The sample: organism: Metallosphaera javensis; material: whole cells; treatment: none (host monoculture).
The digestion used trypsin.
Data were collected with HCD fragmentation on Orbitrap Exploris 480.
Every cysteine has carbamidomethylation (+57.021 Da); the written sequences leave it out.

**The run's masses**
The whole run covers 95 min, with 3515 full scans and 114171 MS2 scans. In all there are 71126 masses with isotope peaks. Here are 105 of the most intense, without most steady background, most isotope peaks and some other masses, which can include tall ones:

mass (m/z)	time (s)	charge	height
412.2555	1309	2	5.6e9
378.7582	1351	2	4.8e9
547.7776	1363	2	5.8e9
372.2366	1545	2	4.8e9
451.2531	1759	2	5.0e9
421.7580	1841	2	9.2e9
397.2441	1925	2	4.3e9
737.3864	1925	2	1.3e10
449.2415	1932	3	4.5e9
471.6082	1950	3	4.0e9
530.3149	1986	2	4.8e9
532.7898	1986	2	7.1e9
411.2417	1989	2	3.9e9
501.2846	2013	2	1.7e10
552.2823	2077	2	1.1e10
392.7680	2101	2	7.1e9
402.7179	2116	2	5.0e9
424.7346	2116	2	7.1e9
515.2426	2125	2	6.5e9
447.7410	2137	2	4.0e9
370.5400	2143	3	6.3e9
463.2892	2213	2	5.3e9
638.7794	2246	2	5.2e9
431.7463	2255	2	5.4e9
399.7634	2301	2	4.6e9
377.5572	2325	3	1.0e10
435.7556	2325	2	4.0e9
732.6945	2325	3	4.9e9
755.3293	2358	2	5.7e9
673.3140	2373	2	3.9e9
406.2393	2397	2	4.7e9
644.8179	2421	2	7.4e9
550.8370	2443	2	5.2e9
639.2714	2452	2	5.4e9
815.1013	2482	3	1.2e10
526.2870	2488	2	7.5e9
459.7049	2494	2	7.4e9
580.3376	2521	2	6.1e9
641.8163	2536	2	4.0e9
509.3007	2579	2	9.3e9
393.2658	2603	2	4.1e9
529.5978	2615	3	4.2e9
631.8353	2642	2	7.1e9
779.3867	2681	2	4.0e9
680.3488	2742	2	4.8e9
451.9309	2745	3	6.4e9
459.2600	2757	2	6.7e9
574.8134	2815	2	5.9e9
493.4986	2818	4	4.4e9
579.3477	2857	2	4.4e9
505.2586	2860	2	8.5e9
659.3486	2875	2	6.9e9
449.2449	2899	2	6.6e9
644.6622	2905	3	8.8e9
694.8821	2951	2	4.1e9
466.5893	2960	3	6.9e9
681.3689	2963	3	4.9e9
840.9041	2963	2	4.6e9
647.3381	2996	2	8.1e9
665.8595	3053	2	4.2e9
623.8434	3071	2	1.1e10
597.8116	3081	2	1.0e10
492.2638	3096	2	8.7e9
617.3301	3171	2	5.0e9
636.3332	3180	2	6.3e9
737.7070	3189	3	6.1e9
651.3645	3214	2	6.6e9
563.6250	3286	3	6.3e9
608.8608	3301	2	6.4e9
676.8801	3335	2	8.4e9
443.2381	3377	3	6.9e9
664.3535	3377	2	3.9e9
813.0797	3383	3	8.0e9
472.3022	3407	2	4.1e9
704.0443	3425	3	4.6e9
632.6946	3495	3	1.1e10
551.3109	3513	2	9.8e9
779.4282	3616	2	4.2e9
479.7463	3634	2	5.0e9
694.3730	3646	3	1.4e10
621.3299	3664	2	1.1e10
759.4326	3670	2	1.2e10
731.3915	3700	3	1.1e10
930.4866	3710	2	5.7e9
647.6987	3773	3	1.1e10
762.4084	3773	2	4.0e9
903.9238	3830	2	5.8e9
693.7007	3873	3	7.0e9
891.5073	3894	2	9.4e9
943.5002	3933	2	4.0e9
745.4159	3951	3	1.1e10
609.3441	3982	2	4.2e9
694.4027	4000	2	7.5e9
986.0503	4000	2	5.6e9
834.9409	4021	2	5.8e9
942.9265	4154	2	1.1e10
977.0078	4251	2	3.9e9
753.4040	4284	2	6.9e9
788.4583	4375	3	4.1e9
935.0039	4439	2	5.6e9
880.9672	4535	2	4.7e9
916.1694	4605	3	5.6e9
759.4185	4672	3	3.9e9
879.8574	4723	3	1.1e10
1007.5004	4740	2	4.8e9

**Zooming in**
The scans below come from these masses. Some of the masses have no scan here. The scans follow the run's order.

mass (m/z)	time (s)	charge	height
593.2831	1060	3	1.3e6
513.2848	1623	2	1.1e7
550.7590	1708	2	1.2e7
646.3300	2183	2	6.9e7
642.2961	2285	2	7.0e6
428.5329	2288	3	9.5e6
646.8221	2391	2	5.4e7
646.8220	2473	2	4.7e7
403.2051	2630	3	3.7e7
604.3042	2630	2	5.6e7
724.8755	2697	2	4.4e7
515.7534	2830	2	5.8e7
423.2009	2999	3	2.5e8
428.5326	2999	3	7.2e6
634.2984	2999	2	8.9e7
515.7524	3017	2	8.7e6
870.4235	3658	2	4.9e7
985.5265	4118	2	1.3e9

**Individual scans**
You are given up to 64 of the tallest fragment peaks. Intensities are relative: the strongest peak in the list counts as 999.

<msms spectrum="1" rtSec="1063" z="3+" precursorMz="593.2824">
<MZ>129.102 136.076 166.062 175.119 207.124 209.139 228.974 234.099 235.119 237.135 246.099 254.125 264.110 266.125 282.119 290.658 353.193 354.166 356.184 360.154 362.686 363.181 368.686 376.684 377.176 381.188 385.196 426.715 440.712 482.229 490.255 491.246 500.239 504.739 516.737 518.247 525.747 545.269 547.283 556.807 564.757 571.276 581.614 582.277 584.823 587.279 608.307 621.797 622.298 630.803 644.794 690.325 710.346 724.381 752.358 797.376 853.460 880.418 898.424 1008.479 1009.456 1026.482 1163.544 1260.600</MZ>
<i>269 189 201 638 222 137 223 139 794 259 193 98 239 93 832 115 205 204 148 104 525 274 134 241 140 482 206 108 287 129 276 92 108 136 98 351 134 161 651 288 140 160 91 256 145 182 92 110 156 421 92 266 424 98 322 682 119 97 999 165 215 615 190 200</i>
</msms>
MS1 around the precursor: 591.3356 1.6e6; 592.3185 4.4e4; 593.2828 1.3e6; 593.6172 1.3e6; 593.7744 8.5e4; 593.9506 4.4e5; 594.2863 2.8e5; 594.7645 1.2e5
ID: GSHVHPHQTSYGISDR
ID confidence: 99%
Competing matches: n/a
Fragment assignments:
* 898.424 = y(8)
* 282.119 = b(3)
* 235.119 = internal HP
* 797.376 = y(7)
* 547.283 = y(5)
* 175.119 = y(1)
* 1026.482 = y(9)
* 381.188 = b(4)
* 710.346 = y(6)
* 630.803 = y(11)++
* 518.247 = b(5)
* 752.358 = b(7)
* 440.712 = b(8)++
* 490.255 = a(5)
* 363.181 = b(4)-H2O
* 690.325 = y(12)-H2O++
* 237.135 = internal HV
* 582.277 = y(10)++
* 376.684 = b(7)++
* 264.110 = b(3)-H2O
* 207.124 = internal HP-CO
* 1009.456 = y(9)-NH3
* 353.193 = a(4)
* 1260.600 = y(11)
* 1163.544 = y(10)
* 136.076 = imm Y
* 587.279 = precursor-H2O+++
* 1008.479 = y(9)-H2O
* 545.269 = y(14)+++
* 622.298 = y(11)-H2O++ 13C
* 377.176 = y(3)
* 209.139 = internal HV-CO
* 504.739 = y(9)-H2O++
* 525.747 = b(10)-H2O++
* 482.229 = b(9)-H2O++
* 621.797 = y(11)-H2O++
* 500.239 = b(5)-H2O
* 360.154 = y(3)-NH3
* 254.125 = a(3)
* 880.418 = b(8)
* 266.125 = internal HQ
* 644.794 = b(12)++

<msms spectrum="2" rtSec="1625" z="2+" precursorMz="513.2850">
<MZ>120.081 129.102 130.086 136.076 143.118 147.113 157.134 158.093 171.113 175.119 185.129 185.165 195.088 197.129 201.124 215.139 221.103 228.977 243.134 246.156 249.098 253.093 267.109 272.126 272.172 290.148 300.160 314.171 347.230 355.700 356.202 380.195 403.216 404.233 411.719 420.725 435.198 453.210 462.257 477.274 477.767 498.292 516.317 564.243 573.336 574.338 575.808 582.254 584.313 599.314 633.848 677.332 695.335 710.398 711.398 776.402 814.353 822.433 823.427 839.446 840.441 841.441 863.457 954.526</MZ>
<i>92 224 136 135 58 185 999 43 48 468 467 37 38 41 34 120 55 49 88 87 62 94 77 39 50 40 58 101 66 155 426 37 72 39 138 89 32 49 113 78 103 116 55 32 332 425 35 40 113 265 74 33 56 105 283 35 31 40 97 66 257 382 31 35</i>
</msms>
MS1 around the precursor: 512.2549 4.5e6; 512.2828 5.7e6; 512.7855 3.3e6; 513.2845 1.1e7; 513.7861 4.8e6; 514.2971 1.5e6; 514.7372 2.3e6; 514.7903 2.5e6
ID: ALEIHDSLK
ID confidence: 99%
Competing matches: n/a
Fragment assignments:
* 157.134 = a(2)
* 185.129 = b(2)
* 841.441 = y(7)
* 599.314 = y(5)
* 129.102 = y(1)-H2O
* 147.113 = y(1)
* 130.086 = y(1)-NH3
* 462.257 = y(4)
* 477.767 = y(8)++
* 314.171 = b(3)
* 823.427 = y(7)-H2O
* 347.230 = y(3)
* 300.160 = y(5)++
* 453.210 = internal IHDS
* 380.195 = internal EIH
* 954.526 = y(8)

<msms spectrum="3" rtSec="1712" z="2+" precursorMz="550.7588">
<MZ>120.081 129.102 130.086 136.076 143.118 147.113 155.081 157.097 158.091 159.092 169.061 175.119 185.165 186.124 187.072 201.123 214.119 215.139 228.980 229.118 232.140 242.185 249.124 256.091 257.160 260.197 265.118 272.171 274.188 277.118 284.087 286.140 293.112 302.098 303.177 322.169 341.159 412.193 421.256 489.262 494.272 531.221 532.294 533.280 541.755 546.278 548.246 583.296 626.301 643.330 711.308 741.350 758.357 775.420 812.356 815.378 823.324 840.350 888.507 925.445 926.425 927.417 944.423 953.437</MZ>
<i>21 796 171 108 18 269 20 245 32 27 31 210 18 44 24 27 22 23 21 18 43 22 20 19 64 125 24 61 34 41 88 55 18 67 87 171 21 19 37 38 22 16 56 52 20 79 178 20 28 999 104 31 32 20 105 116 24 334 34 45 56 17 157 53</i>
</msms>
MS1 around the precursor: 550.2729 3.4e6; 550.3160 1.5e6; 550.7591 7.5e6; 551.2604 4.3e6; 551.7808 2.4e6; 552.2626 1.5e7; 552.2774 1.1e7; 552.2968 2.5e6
ID: GVEGDPGWAGR
ID confidence: 99%
Competing matches: n/a
Fragment assignments:
* 643.330 = y(6)
* 129.102 = a(2)
* 157.097 = b(2)
* 175.119 = y(1)
* 322.169 = y(6)++
* 944.423 = y(9)
* 815.378 = y(8)
* 284.087 = internal EGD-H2O
* 303.177 = y(3)
* 546.278 = y(5)
* 302.098 = internal EGD
* 286.140 = b(3)
* 232.140 = y(2)
* 158.091 = y(1)-NH3
* 758.357 = y(7)
* 169.061 = internal EG-H2O
* 626.301 = y(6)-NH3
* 159.092 = imm W
* 201.123 = internal VE-CO
* 187.072 = internal EG
* 341.159 = internal PGW
* 155.081 = internal PG
* 541.755 = precursor-H2O++
* 229.118 = internal VE

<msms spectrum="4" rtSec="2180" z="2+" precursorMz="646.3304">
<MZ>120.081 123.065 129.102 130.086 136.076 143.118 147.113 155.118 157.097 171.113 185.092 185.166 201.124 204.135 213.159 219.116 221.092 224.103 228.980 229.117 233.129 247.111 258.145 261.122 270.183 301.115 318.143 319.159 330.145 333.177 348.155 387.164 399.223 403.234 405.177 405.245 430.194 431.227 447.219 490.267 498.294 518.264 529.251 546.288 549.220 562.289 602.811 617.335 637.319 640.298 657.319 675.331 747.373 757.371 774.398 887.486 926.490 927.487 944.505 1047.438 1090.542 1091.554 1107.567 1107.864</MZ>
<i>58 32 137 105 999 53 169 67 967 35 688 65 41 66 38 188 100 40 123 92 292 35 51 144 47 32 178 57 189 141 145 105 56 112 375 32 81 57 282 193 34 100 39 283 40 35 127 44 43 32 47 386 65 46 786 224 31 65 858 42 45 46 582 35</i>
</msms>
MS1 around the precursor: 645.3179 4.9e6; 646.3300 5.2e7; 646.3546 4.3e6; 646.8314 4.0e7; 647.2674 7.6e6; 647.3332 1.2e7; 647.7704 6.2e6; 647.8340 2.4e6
ID: SPYGIVEVNGEK
ID confidence: 99%
Competing matches: n/a
Fragment assignments:
* 136.076 = imm Y
* 157.097 = a(2)
* 944.505 = y(9)
* 774.398 = y(7)
* 185.092 = b(2)
* 1107.567 = y(10)
* 675.331 = y(6)
* 405.177 = b(4)
* 233.129 = internal PY-CO
* 546.288 = y(5)
* 447.219 = y(4)
* 887.486 = y(8)
* 490.267 = a(5)
* 330.145 = b(3)-H2O
* 318.143 = internal PYG
* 147.113 = y(1)
* 348.155 = b(3)
* 261.122 = internal PY
* 333.177 = y(3)
* 129.102 = y(1)-H2O
* 602.811 = y(11)++
* 130.086 = y(1)-NH3
* 387.164 = b(4)-H2O
* 221.092 = internal YG
* 518.264 = b(5)
* 229.117 = internal VE
* 430.194 = y(4)-NH3
* 185.166 = internal IV-CO
* 431.227 = internal PYGI
* 399.223 = internal GIVE
* 143.118 = internal GI-CO
* 258.145 = y(2)-H2O
* 270.183 = internal GIV
* 657.319 = y(6)-H2O
* 757.371 = y(7)-NH3
* 1091.554 = y(10)-NH3 13C
* 1090.542 = y(10)-NH3
* 617.335 = b(6)
* 637.319 = precursor-H2O++
* 201.124 = internal VE-CO
* 213.159 = internal IV
* 171.113 = internal GI
* 301.115 = internal NGE
* 926.490 = y(9)-H2O

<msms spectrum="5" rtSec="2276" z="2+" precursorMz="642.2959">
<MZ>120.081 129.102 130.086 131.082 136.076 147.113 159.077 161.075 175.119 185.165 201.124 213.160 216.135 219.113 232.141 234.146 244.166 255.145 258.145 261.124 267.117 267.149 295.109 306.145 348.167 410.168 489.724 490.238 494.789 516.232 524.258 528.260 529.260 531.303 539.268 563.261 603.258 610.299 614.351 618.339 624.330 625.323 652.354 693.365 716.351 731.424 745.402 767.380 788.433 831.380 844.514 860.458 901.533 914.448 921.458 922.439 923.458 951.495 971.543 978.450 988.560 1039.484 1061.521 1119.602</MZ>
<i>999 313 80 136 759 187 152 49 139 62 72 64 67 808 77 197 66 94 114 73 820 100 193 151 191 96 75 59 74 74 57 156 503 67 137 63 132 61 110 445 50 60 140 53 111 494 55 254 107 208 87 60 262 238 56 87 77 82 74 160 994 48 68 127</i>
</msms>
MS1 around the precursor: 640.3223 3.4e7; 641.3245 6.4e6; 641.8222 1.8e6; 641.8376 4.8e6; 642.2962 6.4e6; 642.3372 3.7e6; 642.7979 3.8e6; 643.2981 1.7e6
ID: SAFFDLSHM(+15.99)GR
ID confidence: 99%
Competing matches: n/a
Fragment assignments:
* 120.081 = imm F
* 767.380 = y(7)-CH4SO
* 914.448 = y(8)-CH4SO
* 831.380 = y(7)
* 978.450 = y(8)
* 159.077 = b(2)
* 306.145 = b(3)
* 652.354 = y(6)-CH4SO
* 175.119 = y(1)
* 539.268 = y(5)-CH4SO
* 131.082 = a(2)
* 716.351 = y(6)
* 232.141 = y(2)
* 489.724 = y(8)++
* 516.232 = y(4)
* 1061.521 = y(9)-CH4SO
* 563.261 = y(9)++
* 610.299 = precursor-CH4SO++
Likely interfering peptide: YMSGLISMKPR (2+, m/z 641.84): b(2) 295.109, y(5) 618.339, y(6) 731.424, y(7) 844.514, y(8) 901.533, y(9) 988.560, y(10) 1119.602

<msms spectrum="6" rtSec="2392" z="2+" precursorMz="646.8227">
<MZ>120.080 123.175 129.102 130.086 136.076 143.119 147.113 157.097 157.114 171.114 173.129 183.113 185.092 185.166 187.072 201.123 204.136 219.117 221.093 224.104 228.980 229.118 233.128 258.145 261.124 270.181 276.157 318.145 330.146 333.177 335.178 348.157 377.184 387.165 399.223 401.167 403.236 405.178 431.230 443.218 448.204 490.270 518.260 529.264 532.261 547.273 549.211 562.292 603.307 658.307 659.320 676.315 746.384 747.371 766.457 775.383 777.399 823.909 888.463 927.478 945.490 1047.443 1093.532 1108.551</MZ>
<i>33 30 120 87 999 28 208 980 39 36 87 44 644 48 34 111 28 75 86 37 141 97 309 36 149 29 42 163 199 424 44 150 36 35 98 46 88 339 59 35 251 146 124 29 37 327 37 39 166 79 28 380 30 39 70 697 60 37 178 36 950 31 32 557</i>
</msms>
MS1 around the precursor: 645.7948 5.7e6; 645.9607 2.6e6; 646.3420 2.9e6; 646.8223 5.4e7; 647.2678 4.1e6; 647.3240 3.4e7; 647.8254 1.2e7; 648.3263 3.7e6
Compared with scan 4, the neutral mass is about 0.98 Da heavier. Shared peaks include scan 4's b(2), b(3), b(4), b(5), y(1) and y(3). Shifted by that mass: that scan's y(4) to 448.204, y(5) to 547.273, y(6) to 676.315, y(7) to 775.383, y(8) to 888.463.
ID: SPYGIVEVN(+0.98)GEK
ID confidence: 99%
Competing matches: n/a
Fragment assignments:
* 136.076 = imm Y
* 157.097 = a(2)
* 945.490 = y(9)
* 775.383 = y(7)
* 185.092 = b(2)
* 1108.551 = y(10)
* 333.177 = y(3)
* 676.315 = y(6)
* 405.178 = b(4)
* 547.273 = y(5)
* 233.128 = internal PY-CO
* 448.204 = y(4)
* 147.113 = y(1)
* 330.146 = b(3)-H2O
* 888.463 = y(8)
* 603.307 = y(11)++
* 318.145 = internal PYG
* 348.157 = b(3)
* 261.124 = internal PY
* 490.270 = a(5)
* 518.260 = b(5)
* 129.102 = y(1)-H2O
* 201.123 = internal VE-CO
* 399.223 = internal GIVE
* 229.118 = internal VE
* 130.086 = y(1)-NH3
* 221.093 = internal YG
* 658.307 = y(6)-H2O
* 431.230 = internal PYGI
* 401.167 = internal EVN(+0.98)G
* 276.157 = y(2)
* 927.478 = y(9)-H2O
* 258.145 = y(2)-H2O
* 377.184 = a(4)
* 171.114 = internal GI
* 387.165 = b(4)-H2O
* 187.072 = internal GE
* 270.181 = internal GIV
* 529.264 = y(5)-H2O
* 143.119 = internal GI-CO

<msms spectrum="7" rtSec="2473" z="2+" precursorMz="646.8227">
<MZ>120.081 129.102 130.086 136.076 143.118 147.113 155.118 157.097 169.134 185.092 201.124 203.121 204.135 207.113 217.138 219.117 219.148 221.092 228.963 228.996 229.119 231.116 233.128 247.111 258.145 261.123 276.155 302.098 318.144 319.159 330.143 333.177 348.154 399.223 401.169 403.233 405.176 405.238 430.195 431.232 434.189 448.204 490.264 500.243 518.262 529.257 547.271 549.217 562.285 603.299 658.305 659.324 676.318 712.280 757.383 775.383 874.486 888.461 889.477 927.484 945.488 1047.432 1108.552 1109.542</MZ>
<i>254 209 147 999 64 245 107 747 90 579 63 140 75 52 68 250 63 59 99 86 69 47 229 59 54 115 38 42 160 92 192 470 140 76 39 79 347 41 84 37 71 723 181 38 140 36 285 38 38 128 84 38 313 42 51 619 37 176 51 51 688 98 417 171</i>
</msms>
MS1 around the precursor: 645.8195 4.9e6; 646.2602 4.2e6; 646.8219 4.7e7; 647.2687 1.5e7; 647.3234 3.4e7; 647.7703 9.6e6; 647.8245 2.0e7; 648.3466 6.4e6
The same precursor as scan 6. Shared peaks include that scan's y(3), y(4), y(5), y(6), y(7), y(8), y(9) and y(10).
ID: SPYGIVEVN(+0.98)GEK
ID confidence: 99%
Competing matches: n/a
Fragment assignments:
* 136.076 = imm Y
* 157.097 = a(2)
* 448.204 = y(4)
* 945.488 = y(9)
* 775.383 = y(7)
* 185.092 = b(2)
* 333.177 = y(3)
* 1108.552 = y(10)
* 405.176 = b(4)
* 676.318 = y(6)
* 547.271 = y(5)
* 147.113 = y(1)
* 233.128 = internal PY-CO
* 129.102 = y(1)-H2O
* 330.143 = b(3)-H2O
* 490.264 = a(5)
* 888.461 = y(8)
* 318.144 = internal PYG
* 130.086 = y(1)-NH3
* 348.154 = b(3)
* 518.262 = b(5)
* 261.123 = internal PY
* 658.305 = y(6)-H2O
* 430.195 = y(4)-H2O
* 399.223 = internal GIVE
* 229.119 = internal VE
* 201.124 = internal VE-CO
* 221.092 = internal YG
* 258.145 = y(2)-H2O
* 927.484 = y(9)-H2O
* 302.098 = internal N(+0.98)GE
* 401.169 = internal EVN(+0.98)G
* 276.155 = y(2)
* 431.232 = internal PYGI
* 529.257 = y(5)-H2O

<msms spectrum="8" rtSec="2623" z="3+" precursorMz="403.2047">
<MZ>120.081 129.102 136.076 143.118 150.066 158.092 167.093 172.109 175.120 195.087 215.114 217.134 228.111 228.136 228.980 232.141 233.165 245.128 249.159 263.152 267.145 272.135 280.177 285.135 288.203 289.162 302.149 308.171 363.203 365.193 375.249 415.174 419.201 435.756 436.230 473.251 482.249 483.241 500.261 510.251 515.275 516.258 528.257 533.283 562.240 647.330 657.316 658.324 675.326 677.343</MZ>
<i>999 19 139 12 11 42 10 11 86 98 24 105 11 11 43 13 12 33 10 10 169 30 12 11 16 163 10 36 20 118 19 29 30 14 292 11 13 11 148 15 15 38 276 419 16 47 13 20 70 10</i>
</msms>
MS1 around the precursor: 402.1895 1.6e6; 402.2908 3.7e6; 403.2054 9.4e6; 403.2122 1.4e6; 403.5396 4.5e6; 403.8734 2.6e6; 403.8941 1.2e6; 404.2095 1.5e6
ID: HGIGYFPFGGR
ID confidence: 99%
Competing matches: n/a
Fragment assignments:
* 120.081 = imm F
* 533.283 = y(5)
* 436.230 = y(4)
* 528.257 = b(5)
* 267.145 = y(5)++
* 289.162 = y(3)
* 500.261 = a(5)
* 136.076 = imm Y
* 365.193 = b(4)
* 217.134 = internal FP-CO
* 195.087 = b(2)
* 175.120 = y(1)
* 675.326 = b(6)
* 647.330 = a(6)
* 158.092 = y(1)-NH3
* 516.258 = y(5)-NH3
* 308.171 = b(3)
* 245.128 = internal FP
* 272.135 = y(3)-NH3
* 419.201 = y(4)-NH3
* 215.114 = y(2)-NH3
* 510.251 = b(5)-H2O
* 232.141 = y(2)
* 657.316 = b(6)-H2O
* 280.177 = a(3)
* 228.136 = internal GIG
* 167.093 = a(2)
* 302.149 = internal PFG

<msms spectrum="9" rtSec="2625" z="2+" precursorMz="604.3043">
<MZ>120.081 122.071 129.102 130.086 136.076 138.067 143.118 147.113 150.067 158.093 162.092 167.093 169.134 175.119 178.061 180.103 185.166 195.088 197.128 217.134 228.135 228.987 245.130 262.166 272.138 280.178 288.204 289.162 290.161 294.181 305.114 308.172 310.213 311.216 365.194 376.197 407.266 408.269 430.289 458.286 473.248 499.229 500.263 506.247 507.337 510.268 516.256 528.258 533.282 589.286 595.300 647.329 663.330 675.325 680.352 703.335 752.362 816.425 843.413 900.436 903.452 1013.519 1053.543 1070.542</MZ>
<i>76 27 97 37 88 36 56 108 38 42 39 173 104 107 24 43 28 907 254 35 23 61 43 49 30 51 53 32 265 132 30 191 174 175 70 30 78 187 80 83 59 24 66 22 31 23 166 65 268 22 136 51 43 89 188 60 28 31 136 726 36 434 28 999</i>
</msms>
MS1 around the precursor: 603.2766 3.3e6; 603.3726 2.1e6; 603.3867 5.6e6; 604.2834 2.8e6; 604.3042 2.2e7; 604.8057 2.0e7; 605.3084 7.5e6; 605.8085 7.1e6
Same neutral mass as scan 8, in a different charge state and at about the same time. Shared peaks include that scan's b(2), b(3), b(4), b(5), b(6), y(1), y(3) and y(5).
ID: HGIGYFPFGGR
ID confidence: 99%
Competing matches: n/a
Fragment assignments:
* 1070.542 = y(10)
* 195.088 = b(2)
* 900.436 = y(8)
* 1013.519 = y(9)
* 533.282 = y(5)
* 290.161 = b(3)-H2O
* 308.172 = b(3)
* 680.352 = y(6)
* 167.093 = a(2)
* 516.256 = y(5)-NH3
* 595.300 = precursor-H2O++
* 843.413 = y(7)
* 175.119 = y(1)
* 675.325 = b(6)
* 136.076 = imm Y
* 120.081 = imm F
* 365.194 = b(4)
* 500.263 = a(5)
* 528.258 = b(5)
* 647.329 = a(6)
* 280.178 = a(3)
* 245.130 = internal FP
* 663.330 = y(6)-NH3
* 158.093 = y(1)-NH3
* 217.134 = internal FP-CO
* 289.162 = y(3)
* 272.138 = y(3)-NH3
* 228.135 = internal GIG

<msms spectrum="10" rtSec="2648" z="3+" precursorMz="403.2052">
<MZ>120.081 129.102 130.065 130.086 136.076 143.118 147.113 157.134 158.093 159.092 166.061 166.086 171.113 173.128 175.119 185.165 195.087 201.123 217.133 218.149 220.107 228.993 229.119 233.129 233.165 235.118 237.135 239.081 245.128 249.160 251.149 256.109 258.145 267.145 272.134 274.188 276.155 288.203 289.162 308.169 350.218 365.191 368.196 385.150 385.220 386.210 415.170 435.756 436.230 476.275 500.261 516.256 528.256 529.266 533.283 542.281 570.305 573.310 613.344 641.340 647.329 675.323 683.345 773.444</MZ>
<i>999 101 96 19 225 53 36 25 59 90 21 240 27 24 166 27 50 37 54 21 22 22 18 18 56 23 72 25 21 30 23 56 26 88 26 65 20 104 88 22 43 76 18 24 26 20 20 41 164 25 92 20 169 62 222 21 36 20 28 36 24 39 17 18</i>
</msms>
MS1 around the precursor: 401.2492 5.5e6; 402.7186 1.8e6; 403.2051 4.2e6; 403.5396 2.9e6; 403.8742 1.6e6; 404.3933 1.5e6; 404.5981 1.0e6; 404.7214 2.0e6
The same neutral mass as scan 9, at another charge and at about the same time. The peaks in common include that scan's b(2), b(3), b(4), b(5), b(6), y(1), y(3) and y(5).
ID: HGIGYFPFGGR
ID confidence: 99%
Competing matches: n/a
Fragment assignments:
* 120.081 = imm F
* 136.076 = imm Y
* 533.283 = y(5)
* 528.256 = b(5)
* 175.119 = y(1)
* 436.230 = y(4)
* 500.261 = a(5)
* 267.145 = y(5)++
* 289.162 = y(3)
* 365.191 = b(4)
* 158.093 = y(1)-NH3
* 217.133 = internal FP-CO
* 143.118 = internal GI-CO
* 195.087 = b(2)
* 675.323 = b(6)
* 171.113 = internal GI
* 272.134 = y(3)-NH3
* 647.329 = a(6)
* 308.169 = b(3)
* 245.128 = internal FP
* 516.256 = y(5)-NH3

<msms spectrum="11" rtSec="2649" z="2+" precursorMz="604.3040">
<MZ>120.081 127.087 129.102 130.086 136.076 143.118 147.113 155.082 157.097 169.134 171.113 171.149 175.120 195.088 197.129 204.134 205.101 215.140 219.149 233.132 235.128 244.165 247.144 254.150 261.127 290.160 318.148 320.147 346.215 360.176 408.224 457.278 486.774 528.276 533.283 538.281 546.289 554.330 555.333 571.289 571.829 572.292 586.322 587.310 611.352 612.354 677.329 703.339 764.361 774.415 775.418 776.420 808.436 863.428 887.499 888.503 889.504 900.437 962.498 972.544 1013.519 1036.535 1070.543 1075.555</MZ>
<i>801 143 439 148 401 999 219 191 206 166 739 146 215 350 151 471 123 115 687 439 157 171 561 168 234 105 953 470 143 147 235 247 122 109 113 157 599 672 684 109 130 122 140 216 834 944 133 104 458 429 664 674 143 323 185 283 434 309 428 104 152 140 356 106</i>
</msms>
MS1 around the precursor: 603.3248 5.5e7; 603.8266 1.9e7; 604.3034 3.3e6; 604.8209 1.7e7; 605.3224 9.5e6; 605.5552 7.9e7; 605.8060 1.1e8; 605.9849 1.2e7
Same neutral mass as scan 10, in a different charge state and at about the same time. Recurring here: that scan's b(2), y(1) and y(5).
ID: HGIGYFPFGGR
ID confidence: 90%
Competing matches: n/a
Fragment assignments:
* 120.081 = imm F
* 136.076 = imm Y
* 1070.543 = y(10)
* 195.088 = b(2)
* 900.437 = y(8)
* 175.120 = y(1)
* 1013.519 = y(9)
* 533.283 = y(5)
* 290.160 = b(3)-H2O

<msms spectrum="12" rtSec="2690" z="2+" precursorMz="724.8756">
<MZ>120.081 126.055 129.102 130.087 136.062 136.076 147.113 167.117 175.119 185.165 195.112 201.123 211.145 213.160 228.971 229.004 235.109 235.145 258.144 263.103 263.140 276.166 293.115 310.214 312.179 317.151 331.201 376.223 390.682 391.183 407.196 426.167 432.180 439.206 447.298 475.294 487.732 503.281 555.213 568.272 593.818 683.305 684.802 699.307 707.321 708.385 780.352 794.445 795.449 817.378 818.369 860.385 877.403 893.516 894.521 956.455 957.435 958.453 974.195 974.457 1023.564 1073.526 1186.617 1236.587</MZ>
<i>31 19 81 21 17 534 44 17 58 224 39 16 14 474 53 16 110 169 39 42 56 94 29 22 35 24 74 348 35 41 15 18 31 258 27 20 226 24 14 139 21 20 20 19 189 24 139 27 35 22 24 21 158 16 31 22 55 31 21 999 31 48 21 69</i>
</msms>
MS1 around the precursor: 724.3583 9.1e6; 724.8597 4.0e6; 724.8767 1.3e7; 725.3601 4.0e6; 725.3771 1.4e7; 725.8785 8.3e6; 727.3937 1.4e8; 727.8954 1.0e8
ID: not identified

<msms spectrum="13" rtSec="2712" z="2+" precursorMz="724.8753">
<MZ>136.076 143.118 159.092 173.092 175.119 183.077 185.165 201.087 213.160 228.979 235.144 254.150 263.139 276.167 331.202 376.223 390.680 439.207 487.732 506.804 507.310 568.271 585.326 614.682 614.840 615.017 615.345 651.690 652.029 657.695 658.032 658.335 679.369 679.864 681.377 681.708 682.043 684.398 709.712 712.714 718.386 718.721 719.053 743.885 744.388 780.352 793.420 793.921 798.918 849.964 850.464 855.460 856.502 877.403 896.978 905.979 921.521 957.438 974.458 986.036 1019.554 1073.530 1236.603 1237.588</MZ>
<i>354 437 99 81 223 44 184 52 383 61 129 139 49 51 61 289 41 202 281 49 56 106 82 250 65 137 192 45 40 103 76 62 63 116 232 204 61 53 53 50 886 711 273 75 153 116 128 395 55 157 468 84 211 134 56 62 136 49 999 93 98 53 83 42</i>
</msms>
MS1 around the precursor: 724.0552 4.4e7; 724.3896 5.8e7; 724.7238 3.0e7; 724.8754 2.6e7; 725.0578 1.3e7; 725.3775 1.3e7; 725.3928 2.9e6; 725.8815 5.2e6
ID: LVYVPPP(+15.99)DFETR
ID confidence: 40%
Competing matches: n/a
Fragment assignments:
* 974.458 = y(8)
* 213.160 = b(2)
* 136.076 = imm Y
* 376.223 = b(3)
* 487.732 = y(8)++
* 175.119 = y(1)
* 439.207 = y(7)++
* 185.165 = a(2)
* 877.403 = y(7)
* 780.352 = y(6)
* 1073.530 = y(9)
* 276.167 = y(2)
* 957.438 = y(8)-NH3
* 390.680 = y(6)++

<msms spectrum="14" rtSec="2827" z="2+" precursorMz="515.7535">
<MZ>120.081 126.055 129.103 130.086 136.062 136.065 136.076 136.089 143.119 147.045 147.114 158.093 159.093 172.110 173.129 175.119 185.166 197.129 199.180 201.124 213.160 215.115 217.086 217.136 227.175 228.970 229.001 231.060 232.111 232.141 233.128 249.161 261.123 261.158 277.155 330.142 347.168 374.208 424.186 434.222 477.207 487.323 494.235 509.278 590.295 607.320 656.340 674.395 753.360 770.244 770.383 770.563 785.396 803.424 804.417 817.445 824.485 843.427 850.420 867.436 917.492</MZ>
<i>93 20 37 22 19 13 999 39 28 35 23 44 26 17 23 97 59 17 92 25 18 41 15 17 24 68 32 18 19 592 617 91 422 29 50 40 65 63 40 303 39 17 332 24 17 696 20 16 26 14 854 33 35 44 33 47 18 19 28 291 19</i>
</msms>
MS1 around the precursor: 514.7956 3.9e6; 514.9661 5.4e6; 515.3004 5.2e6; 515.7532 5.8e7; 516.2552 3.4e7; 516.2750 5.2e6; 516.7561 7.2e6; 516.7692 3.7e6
ID: YPYLFDGR
ID confidence: 99%
Competing matches: n/a
Fragment assignments:
* 136.076 = imm Y
* 770.383 = y(6)
* 607.320 = y(5)
* 233.128 = a(2)
* 232.141 = y(2)
* 261.123 = b(2)
* 494.235 = y(4)
* 434.222 = y(7)++
* 867.436 = y(7)
* 175.119 = y(1)
* 120.081 = imm F
* 249.161 = internal YL-CO
* 347.168 = y(3)
* 374.208 = internal PYL
* 277.155 = internal YL
* 158.093 = y(1)-NH3
* 215.115 = y(2)-NH3
* 330.142 = y(3)-NH3
* 424.186 = b(3)
* 477.207 = y(4)-NH3
* 261.158 = internal LF
* 753.360 = y(6)-NH3
* 590.295 = y(5)-NH3

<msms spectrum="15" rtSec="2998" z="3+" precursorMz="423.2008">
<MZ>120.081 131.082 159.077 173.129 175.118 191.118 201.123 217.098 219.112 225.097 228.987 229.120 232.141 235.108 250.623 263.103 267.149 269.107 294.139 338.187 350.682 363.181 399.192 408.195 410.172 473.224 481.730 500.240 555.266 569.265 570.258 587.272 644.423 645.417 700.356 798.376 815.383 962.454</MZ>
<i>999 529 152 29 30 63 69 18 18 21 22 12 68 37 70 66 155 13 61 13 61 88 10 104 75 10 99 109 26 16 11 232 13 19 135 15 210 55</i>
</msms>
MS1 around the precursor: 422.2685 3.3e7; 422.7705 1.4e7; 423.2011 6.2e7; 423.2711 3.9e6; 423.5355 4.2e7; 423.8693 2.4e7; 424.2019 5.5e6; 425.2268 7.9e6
Compared with scan 5, the neutral mass is about 16.00 Da lighter. Recurring here: that scan's b(2), y(1) and y(2). Moved by the same mass, divided by the ion's charge: scan 5's y(4) to 500.240, y(6) to 700.356, y(7) to 815.383, y(8) to 962.454, y(8)++ to 481.730.
ID: SAFFDLSHMGR
ID confidence: 99%
Competing matches: n/a
Fragment assignments:
* 120.081 = imm F
* 131.082 = a(2)
* 587.272 = y(5)
* 815.383 = y(7)
* 159.077 = b(2)
* 700.356 = y(6)
* 500.240 = y(4)
* 408.195 = y(7)++
* 481.730 = y(8)++
* 363.181 = y(3)
* 410.172 = internal FFD
* 250.623 = y(4)++
* 201.123 = internal LS
* 232.141 = y(2)
* 263.103 = internal FD
* 191.118 = internal AF-CO
* 350.682 = y(6)++
* 294.139 = y(5)++
* 962.454 = y(8)
* 235.108 = internal FD-CO
* 175.118 = y(1)
* 173.129 = internal LS-CO
* 555.266 = y(9)++
* 225.097 = internal SH
* 219.112 = internal AF
* 569.265 = y(5)-H2O
* 269.107 = internal HM
* 229.120 = internal DL
* 399.192 = y(7)-H2O++

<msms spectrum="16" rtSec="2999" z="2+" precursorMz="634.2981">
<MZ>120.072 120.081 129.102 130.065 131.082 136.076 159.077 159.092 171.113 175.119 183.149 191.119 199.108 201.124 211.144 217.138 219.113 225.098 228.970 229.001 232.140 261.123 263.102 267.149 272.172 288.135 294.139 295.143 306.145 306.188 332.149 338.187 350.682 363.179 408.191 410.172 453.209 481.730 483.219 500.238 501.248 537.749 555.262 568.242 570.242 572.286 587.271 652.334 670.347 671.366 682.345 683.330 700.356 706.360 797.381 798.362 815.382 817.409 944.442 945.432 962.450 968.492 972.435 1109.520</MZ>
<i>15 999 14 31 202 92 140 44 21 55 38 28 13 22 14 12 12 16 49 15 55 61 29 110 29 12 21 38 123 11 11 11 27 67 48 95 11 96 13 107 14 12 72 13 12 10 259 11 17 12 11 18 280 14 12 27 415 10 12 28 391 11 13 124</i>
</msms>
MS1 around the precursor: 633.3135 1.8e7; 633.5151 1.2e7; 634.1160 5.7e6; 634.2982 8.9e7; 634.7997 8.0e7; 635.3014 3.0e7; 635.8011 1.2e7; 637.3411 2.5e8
Same neutral mass as scan 15, in a different charge state and at about the same time. Recurring here: that scan's y(5)++, y(6), y(6)++, y(7), y(7)++, y(8), y(8)++ and y(9)++.
ID: SAFFDLSHMGR
ID confidence: 99%
Competing matches: n/a
Fragment assignments:
* 120.081 = imm F
* 815.382 = y(7)
* 962.450 = y(8)
* 700.356 = y(6)
* 587.271 = y(5)
* 131.082 = a(2)
* 159.077 = b(2)
* 1109.520 = y(9)
* 306.145 = b(3)
* 267.149 = internal FF-CO
* 500.238 = y(4)
* 481.730 = y(8)++
* 410.172 = internal FFD
* 555.262 = y(9)++
* 363.179 = y(3)
* 175.119 = y(1)
* 232.140 = y(2)
* 408.191 = y(7)++
* 295.143 = internal FF
* 263.102 = internal FD
* 945.432 = y(8)-NH3
* 191.119 = internal AF-CO
* 798.362 = y(7)-NH3
* 350.682 = y(6)++
* 201.124 = internal LS
* 294.139 = y(5)++
* 683.330 = y(6)-NH3
* 225.098 = internal SH
* 568.242 = b(5)
* 483.219 = y(4)-NH3
* 944.442 = y(8)-H2O
* 219.113 = internal AF
* 797.381 = y(7)-H2O
* 288.135 = b(3)-H2O
* 570.242 = y(5)-NH3
* 453.209 = b(4)
* 682.345 = y(6)-H2O

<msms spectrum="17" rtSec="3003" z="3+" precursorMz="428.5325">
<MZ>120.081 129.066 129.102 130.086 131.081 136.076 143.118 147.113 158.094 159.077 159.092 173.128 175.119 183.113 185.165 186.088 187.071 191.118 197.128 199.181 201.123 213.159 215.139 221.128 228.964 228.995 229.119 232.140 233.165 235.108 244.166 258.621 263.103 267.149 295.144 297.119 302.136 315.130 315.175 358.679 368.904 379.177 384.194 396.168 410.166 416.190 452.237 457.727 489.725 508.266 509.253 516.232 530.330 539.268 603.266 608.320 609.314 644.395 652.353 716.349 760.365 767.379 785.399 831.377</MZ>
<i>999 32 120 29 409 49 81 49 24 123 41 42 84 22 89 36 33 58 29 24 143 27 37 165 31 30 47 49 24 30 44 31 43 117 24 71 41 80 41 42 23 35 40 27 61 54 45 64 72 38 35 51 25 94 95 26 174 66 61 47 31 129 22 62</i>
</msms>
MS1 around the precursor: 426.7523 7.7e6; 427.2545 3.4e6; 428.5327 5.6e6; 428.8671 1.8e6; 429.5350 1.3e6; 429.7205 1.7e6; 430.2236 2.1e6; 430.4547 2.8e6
Same neutral mass as scan 5, in a different charge state, but 12 min later. Recurring here: scan 5's b(2), y(1), y(2), y(4), y(6), y(7) and y(8)++.
ID: SAFFDLSHM(+15.99)GR
ID confidence: 99%
Competing matches: n/a
Fragment assignments:
* 120.081 = imm F
* 131.081 = a(2)
* 201.123 = internal LS
* 767.379 = y(7)-CH4SO
* 159.077 = b(2)
* 267.149 = internal FF-CO
* 603.266 = y(5)
* 539.268 = y(5)-CH4SO
* 175.119 = y(1)
* 489.725 = y(8)++
* 457.727 = y(8)-CH4SO++
* 831.377 = y(7)
* 652.353 = y(6)-CH4SO
* 416.190 = y(7)++
* 516.232 = y(4)
* 232.140 = y(2)
* 716.349 = y(6)
* 229.119 = internal DL
* 452.237 = y(4)-CH4SO
* 263.103 = internal FD
* 358.679 = y(6)++
* 173.128 = internal LS-CO
* 302.136 = y(5)++
* 315.175 = y(3)-CH4SO
* 384.194 = y(7)-CH4SO++
* 379.177 = y(3)
* 258.621 = y(4)++
* 235.108 = internal FD-CO
* 158.094 = y(1)-NH3
* 295.144 = internal FF
* 183.113 = internal LS-H2O

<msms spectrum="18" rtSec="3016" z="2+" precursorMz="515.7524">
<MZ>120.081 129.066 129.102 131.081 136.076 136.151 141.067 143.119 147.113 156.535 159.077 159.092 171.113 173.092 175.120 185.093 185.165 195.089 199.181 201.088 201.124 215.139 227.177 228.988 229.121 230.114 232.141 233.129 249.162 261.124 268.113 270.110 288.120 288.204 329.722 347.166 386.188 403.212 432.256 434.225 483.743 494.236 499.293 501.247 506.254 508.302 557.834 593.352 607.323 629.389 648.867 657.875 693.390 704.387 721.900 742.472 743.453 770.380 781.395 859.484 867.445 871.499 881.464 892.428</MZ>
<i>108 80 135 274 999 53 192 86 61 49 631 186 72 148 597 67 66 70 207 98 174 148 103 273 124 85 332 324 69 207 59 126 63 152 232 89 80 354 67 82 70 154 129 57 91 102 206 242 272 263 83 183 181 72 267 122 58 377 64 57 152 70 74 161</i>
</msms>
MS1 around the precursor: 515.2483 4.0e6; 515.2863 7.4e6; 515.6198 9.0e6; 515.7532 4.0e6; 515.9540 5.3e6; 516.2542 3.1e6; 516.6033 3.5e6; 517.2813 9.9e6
Same precursor as scan 14, but 3 min later. Shared peaks include that scan's y(1), y(2), y(3), y(4), y(5), y(6), y(7) and y(7)++.
ID: YPYLFDGR
ID confidence: 99%
Competing matches: n/a
Fragment assignments:
* 136.076 = imm Y
* 175.120 = y(1)
* 770.380 = y(6)
* 232.141 = y(2)
* 233.129 = a(2)
* 607.323 = y(5)
* 261.124 = b(2)
* 494.236 = y(4)
* 867.445 = y(7)
* 120.081 = imm F
* 347.166 = y(3)
* 434.225 = y(7)++

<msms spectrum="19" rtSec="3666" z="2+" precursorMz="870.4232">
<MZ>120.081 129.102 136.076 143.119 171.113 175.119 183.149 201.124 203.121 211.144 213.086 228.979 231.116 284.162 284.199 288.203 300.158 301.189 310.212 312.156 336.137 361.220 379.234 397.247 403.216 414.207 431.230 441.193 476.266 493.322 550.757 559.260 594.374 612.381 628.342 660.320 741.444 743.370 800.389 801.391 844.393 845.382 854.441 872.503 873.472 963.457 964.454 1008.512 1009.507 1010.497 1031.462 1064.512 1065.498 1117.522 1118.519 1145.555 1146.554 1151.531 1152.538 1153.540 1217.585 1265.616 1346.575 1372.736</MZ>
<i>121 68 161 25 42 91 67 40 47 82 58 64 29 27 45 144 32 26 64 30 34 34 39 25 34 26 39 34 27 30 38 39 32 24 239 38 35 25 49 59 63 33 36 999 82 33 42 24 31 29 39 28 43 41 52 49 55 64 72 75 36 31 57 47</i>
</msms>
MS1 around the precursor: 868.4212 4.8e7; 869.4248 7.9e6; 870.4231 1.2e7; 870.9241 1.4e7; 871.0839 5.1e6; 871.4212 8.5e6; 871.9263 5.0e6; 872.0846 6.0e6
ID: TGAVM(+15.99)ISTYGDPQDIR
ID confidence: 90%
Competing matches: n/a
Fragment assignments:
* 628.342 = y(5)
* 136.076 = imm Y
* 288.203 = y(2)
* 175.119 = y(1)
* 1153.540 = y(10) 13C2
* 1152.538 = y(10) 13C
* 1151.531 = y(10)
* 1146.554 = b(12)-CH4SO 13C
* 1145.555 = b(12)-CH4SO
* 800.389 = y(7)
* 963.457 = y(8)
* 1064.512 = y(9)
* 743.370 = y(6)

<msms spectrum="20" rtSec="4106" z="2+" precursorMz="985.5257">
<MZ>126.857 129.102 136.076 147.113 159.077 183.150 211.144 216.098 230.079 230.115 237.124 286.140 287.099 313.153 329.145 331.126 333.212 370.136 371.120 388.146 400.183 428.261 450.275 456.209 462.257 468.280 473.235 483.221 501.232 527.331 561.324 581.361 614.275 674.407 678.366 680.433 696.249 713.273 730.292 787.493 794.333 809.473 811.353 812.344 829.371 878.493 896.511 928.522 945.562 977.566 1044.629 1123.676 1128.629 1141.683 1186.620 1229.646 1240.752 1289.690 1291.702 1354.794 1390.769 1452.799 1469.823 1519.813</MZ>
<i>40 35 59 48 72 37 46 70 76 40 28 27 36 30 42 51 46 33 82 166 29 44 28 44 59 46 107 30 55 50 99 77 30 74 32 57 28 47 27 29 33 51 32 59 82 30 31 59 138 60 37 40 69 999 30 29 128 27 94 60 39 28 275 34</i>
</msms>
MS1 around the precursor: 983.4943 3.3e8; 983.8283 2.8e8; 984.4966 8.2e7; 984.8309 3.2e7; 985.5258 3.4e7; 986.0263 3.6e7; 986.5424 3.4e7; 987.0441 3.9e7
ID: not identified

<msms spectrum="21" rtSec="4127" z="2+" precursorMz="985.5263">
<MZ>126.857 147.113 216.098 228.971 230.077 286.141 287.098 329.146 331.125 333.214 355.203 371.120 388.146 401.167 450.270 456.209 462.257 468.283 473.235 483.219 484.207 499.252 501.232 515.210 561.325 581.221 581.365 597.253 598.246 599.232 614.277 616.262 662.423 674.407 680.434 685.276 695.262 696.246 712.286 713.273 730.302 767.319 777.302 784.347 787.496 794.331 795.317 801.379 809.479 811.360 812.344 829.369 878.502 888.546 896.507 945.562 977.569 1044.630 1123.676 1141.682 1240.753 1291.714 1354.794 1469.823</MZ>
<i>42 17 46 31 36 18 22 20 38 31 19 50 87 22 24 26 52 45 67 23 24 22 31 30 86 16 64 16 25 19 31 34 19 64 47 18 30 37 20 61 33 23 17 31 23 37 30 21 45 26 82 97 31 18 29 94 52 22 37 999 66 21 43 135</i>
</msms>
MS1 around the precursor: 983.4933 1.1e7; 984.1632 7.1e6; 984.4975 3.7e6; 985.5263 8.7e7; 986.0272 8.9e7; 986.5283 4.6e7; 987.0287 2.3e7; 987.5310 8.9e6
ID: no peptide assigned

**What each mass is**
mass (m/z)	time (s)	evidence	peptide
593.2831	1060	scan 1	GSHVHPHQTSYGISDR
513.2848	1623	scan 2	ALEIHDSLK
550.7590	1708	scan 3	GVEGDPGWAGR
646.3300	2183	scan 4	SPYGIVEVNGEK
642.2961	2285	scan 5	SAFFDLSHM(+15.99)GR
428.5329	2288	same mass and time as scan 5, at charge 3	SAFFDLSHM(+15.99)GR
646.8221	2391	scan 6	SPYGIVEVN(+0.98)GEK
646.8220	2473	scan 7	SPYGIVEVN(+0.98)GEK
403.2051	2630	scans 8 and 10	HGIGYFPFGGR
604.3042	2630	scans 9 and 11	HGIGYFPFGGR
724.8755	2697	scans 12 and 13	LVYVPPP(+15.99)DFETR (only a guess)
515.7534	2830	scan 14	YPYLFDGR
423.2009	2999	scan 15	SAFFDLSHMGR
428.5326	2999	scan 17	SAFFDLSHM(+15.99)GR
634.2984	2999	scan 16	SAFFDLSHMGR
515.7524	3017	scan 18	YPYLFDGR
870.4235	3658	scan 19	TGAVM(+15.99)ISTYGDPQDIR
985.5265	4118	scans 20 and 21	unknown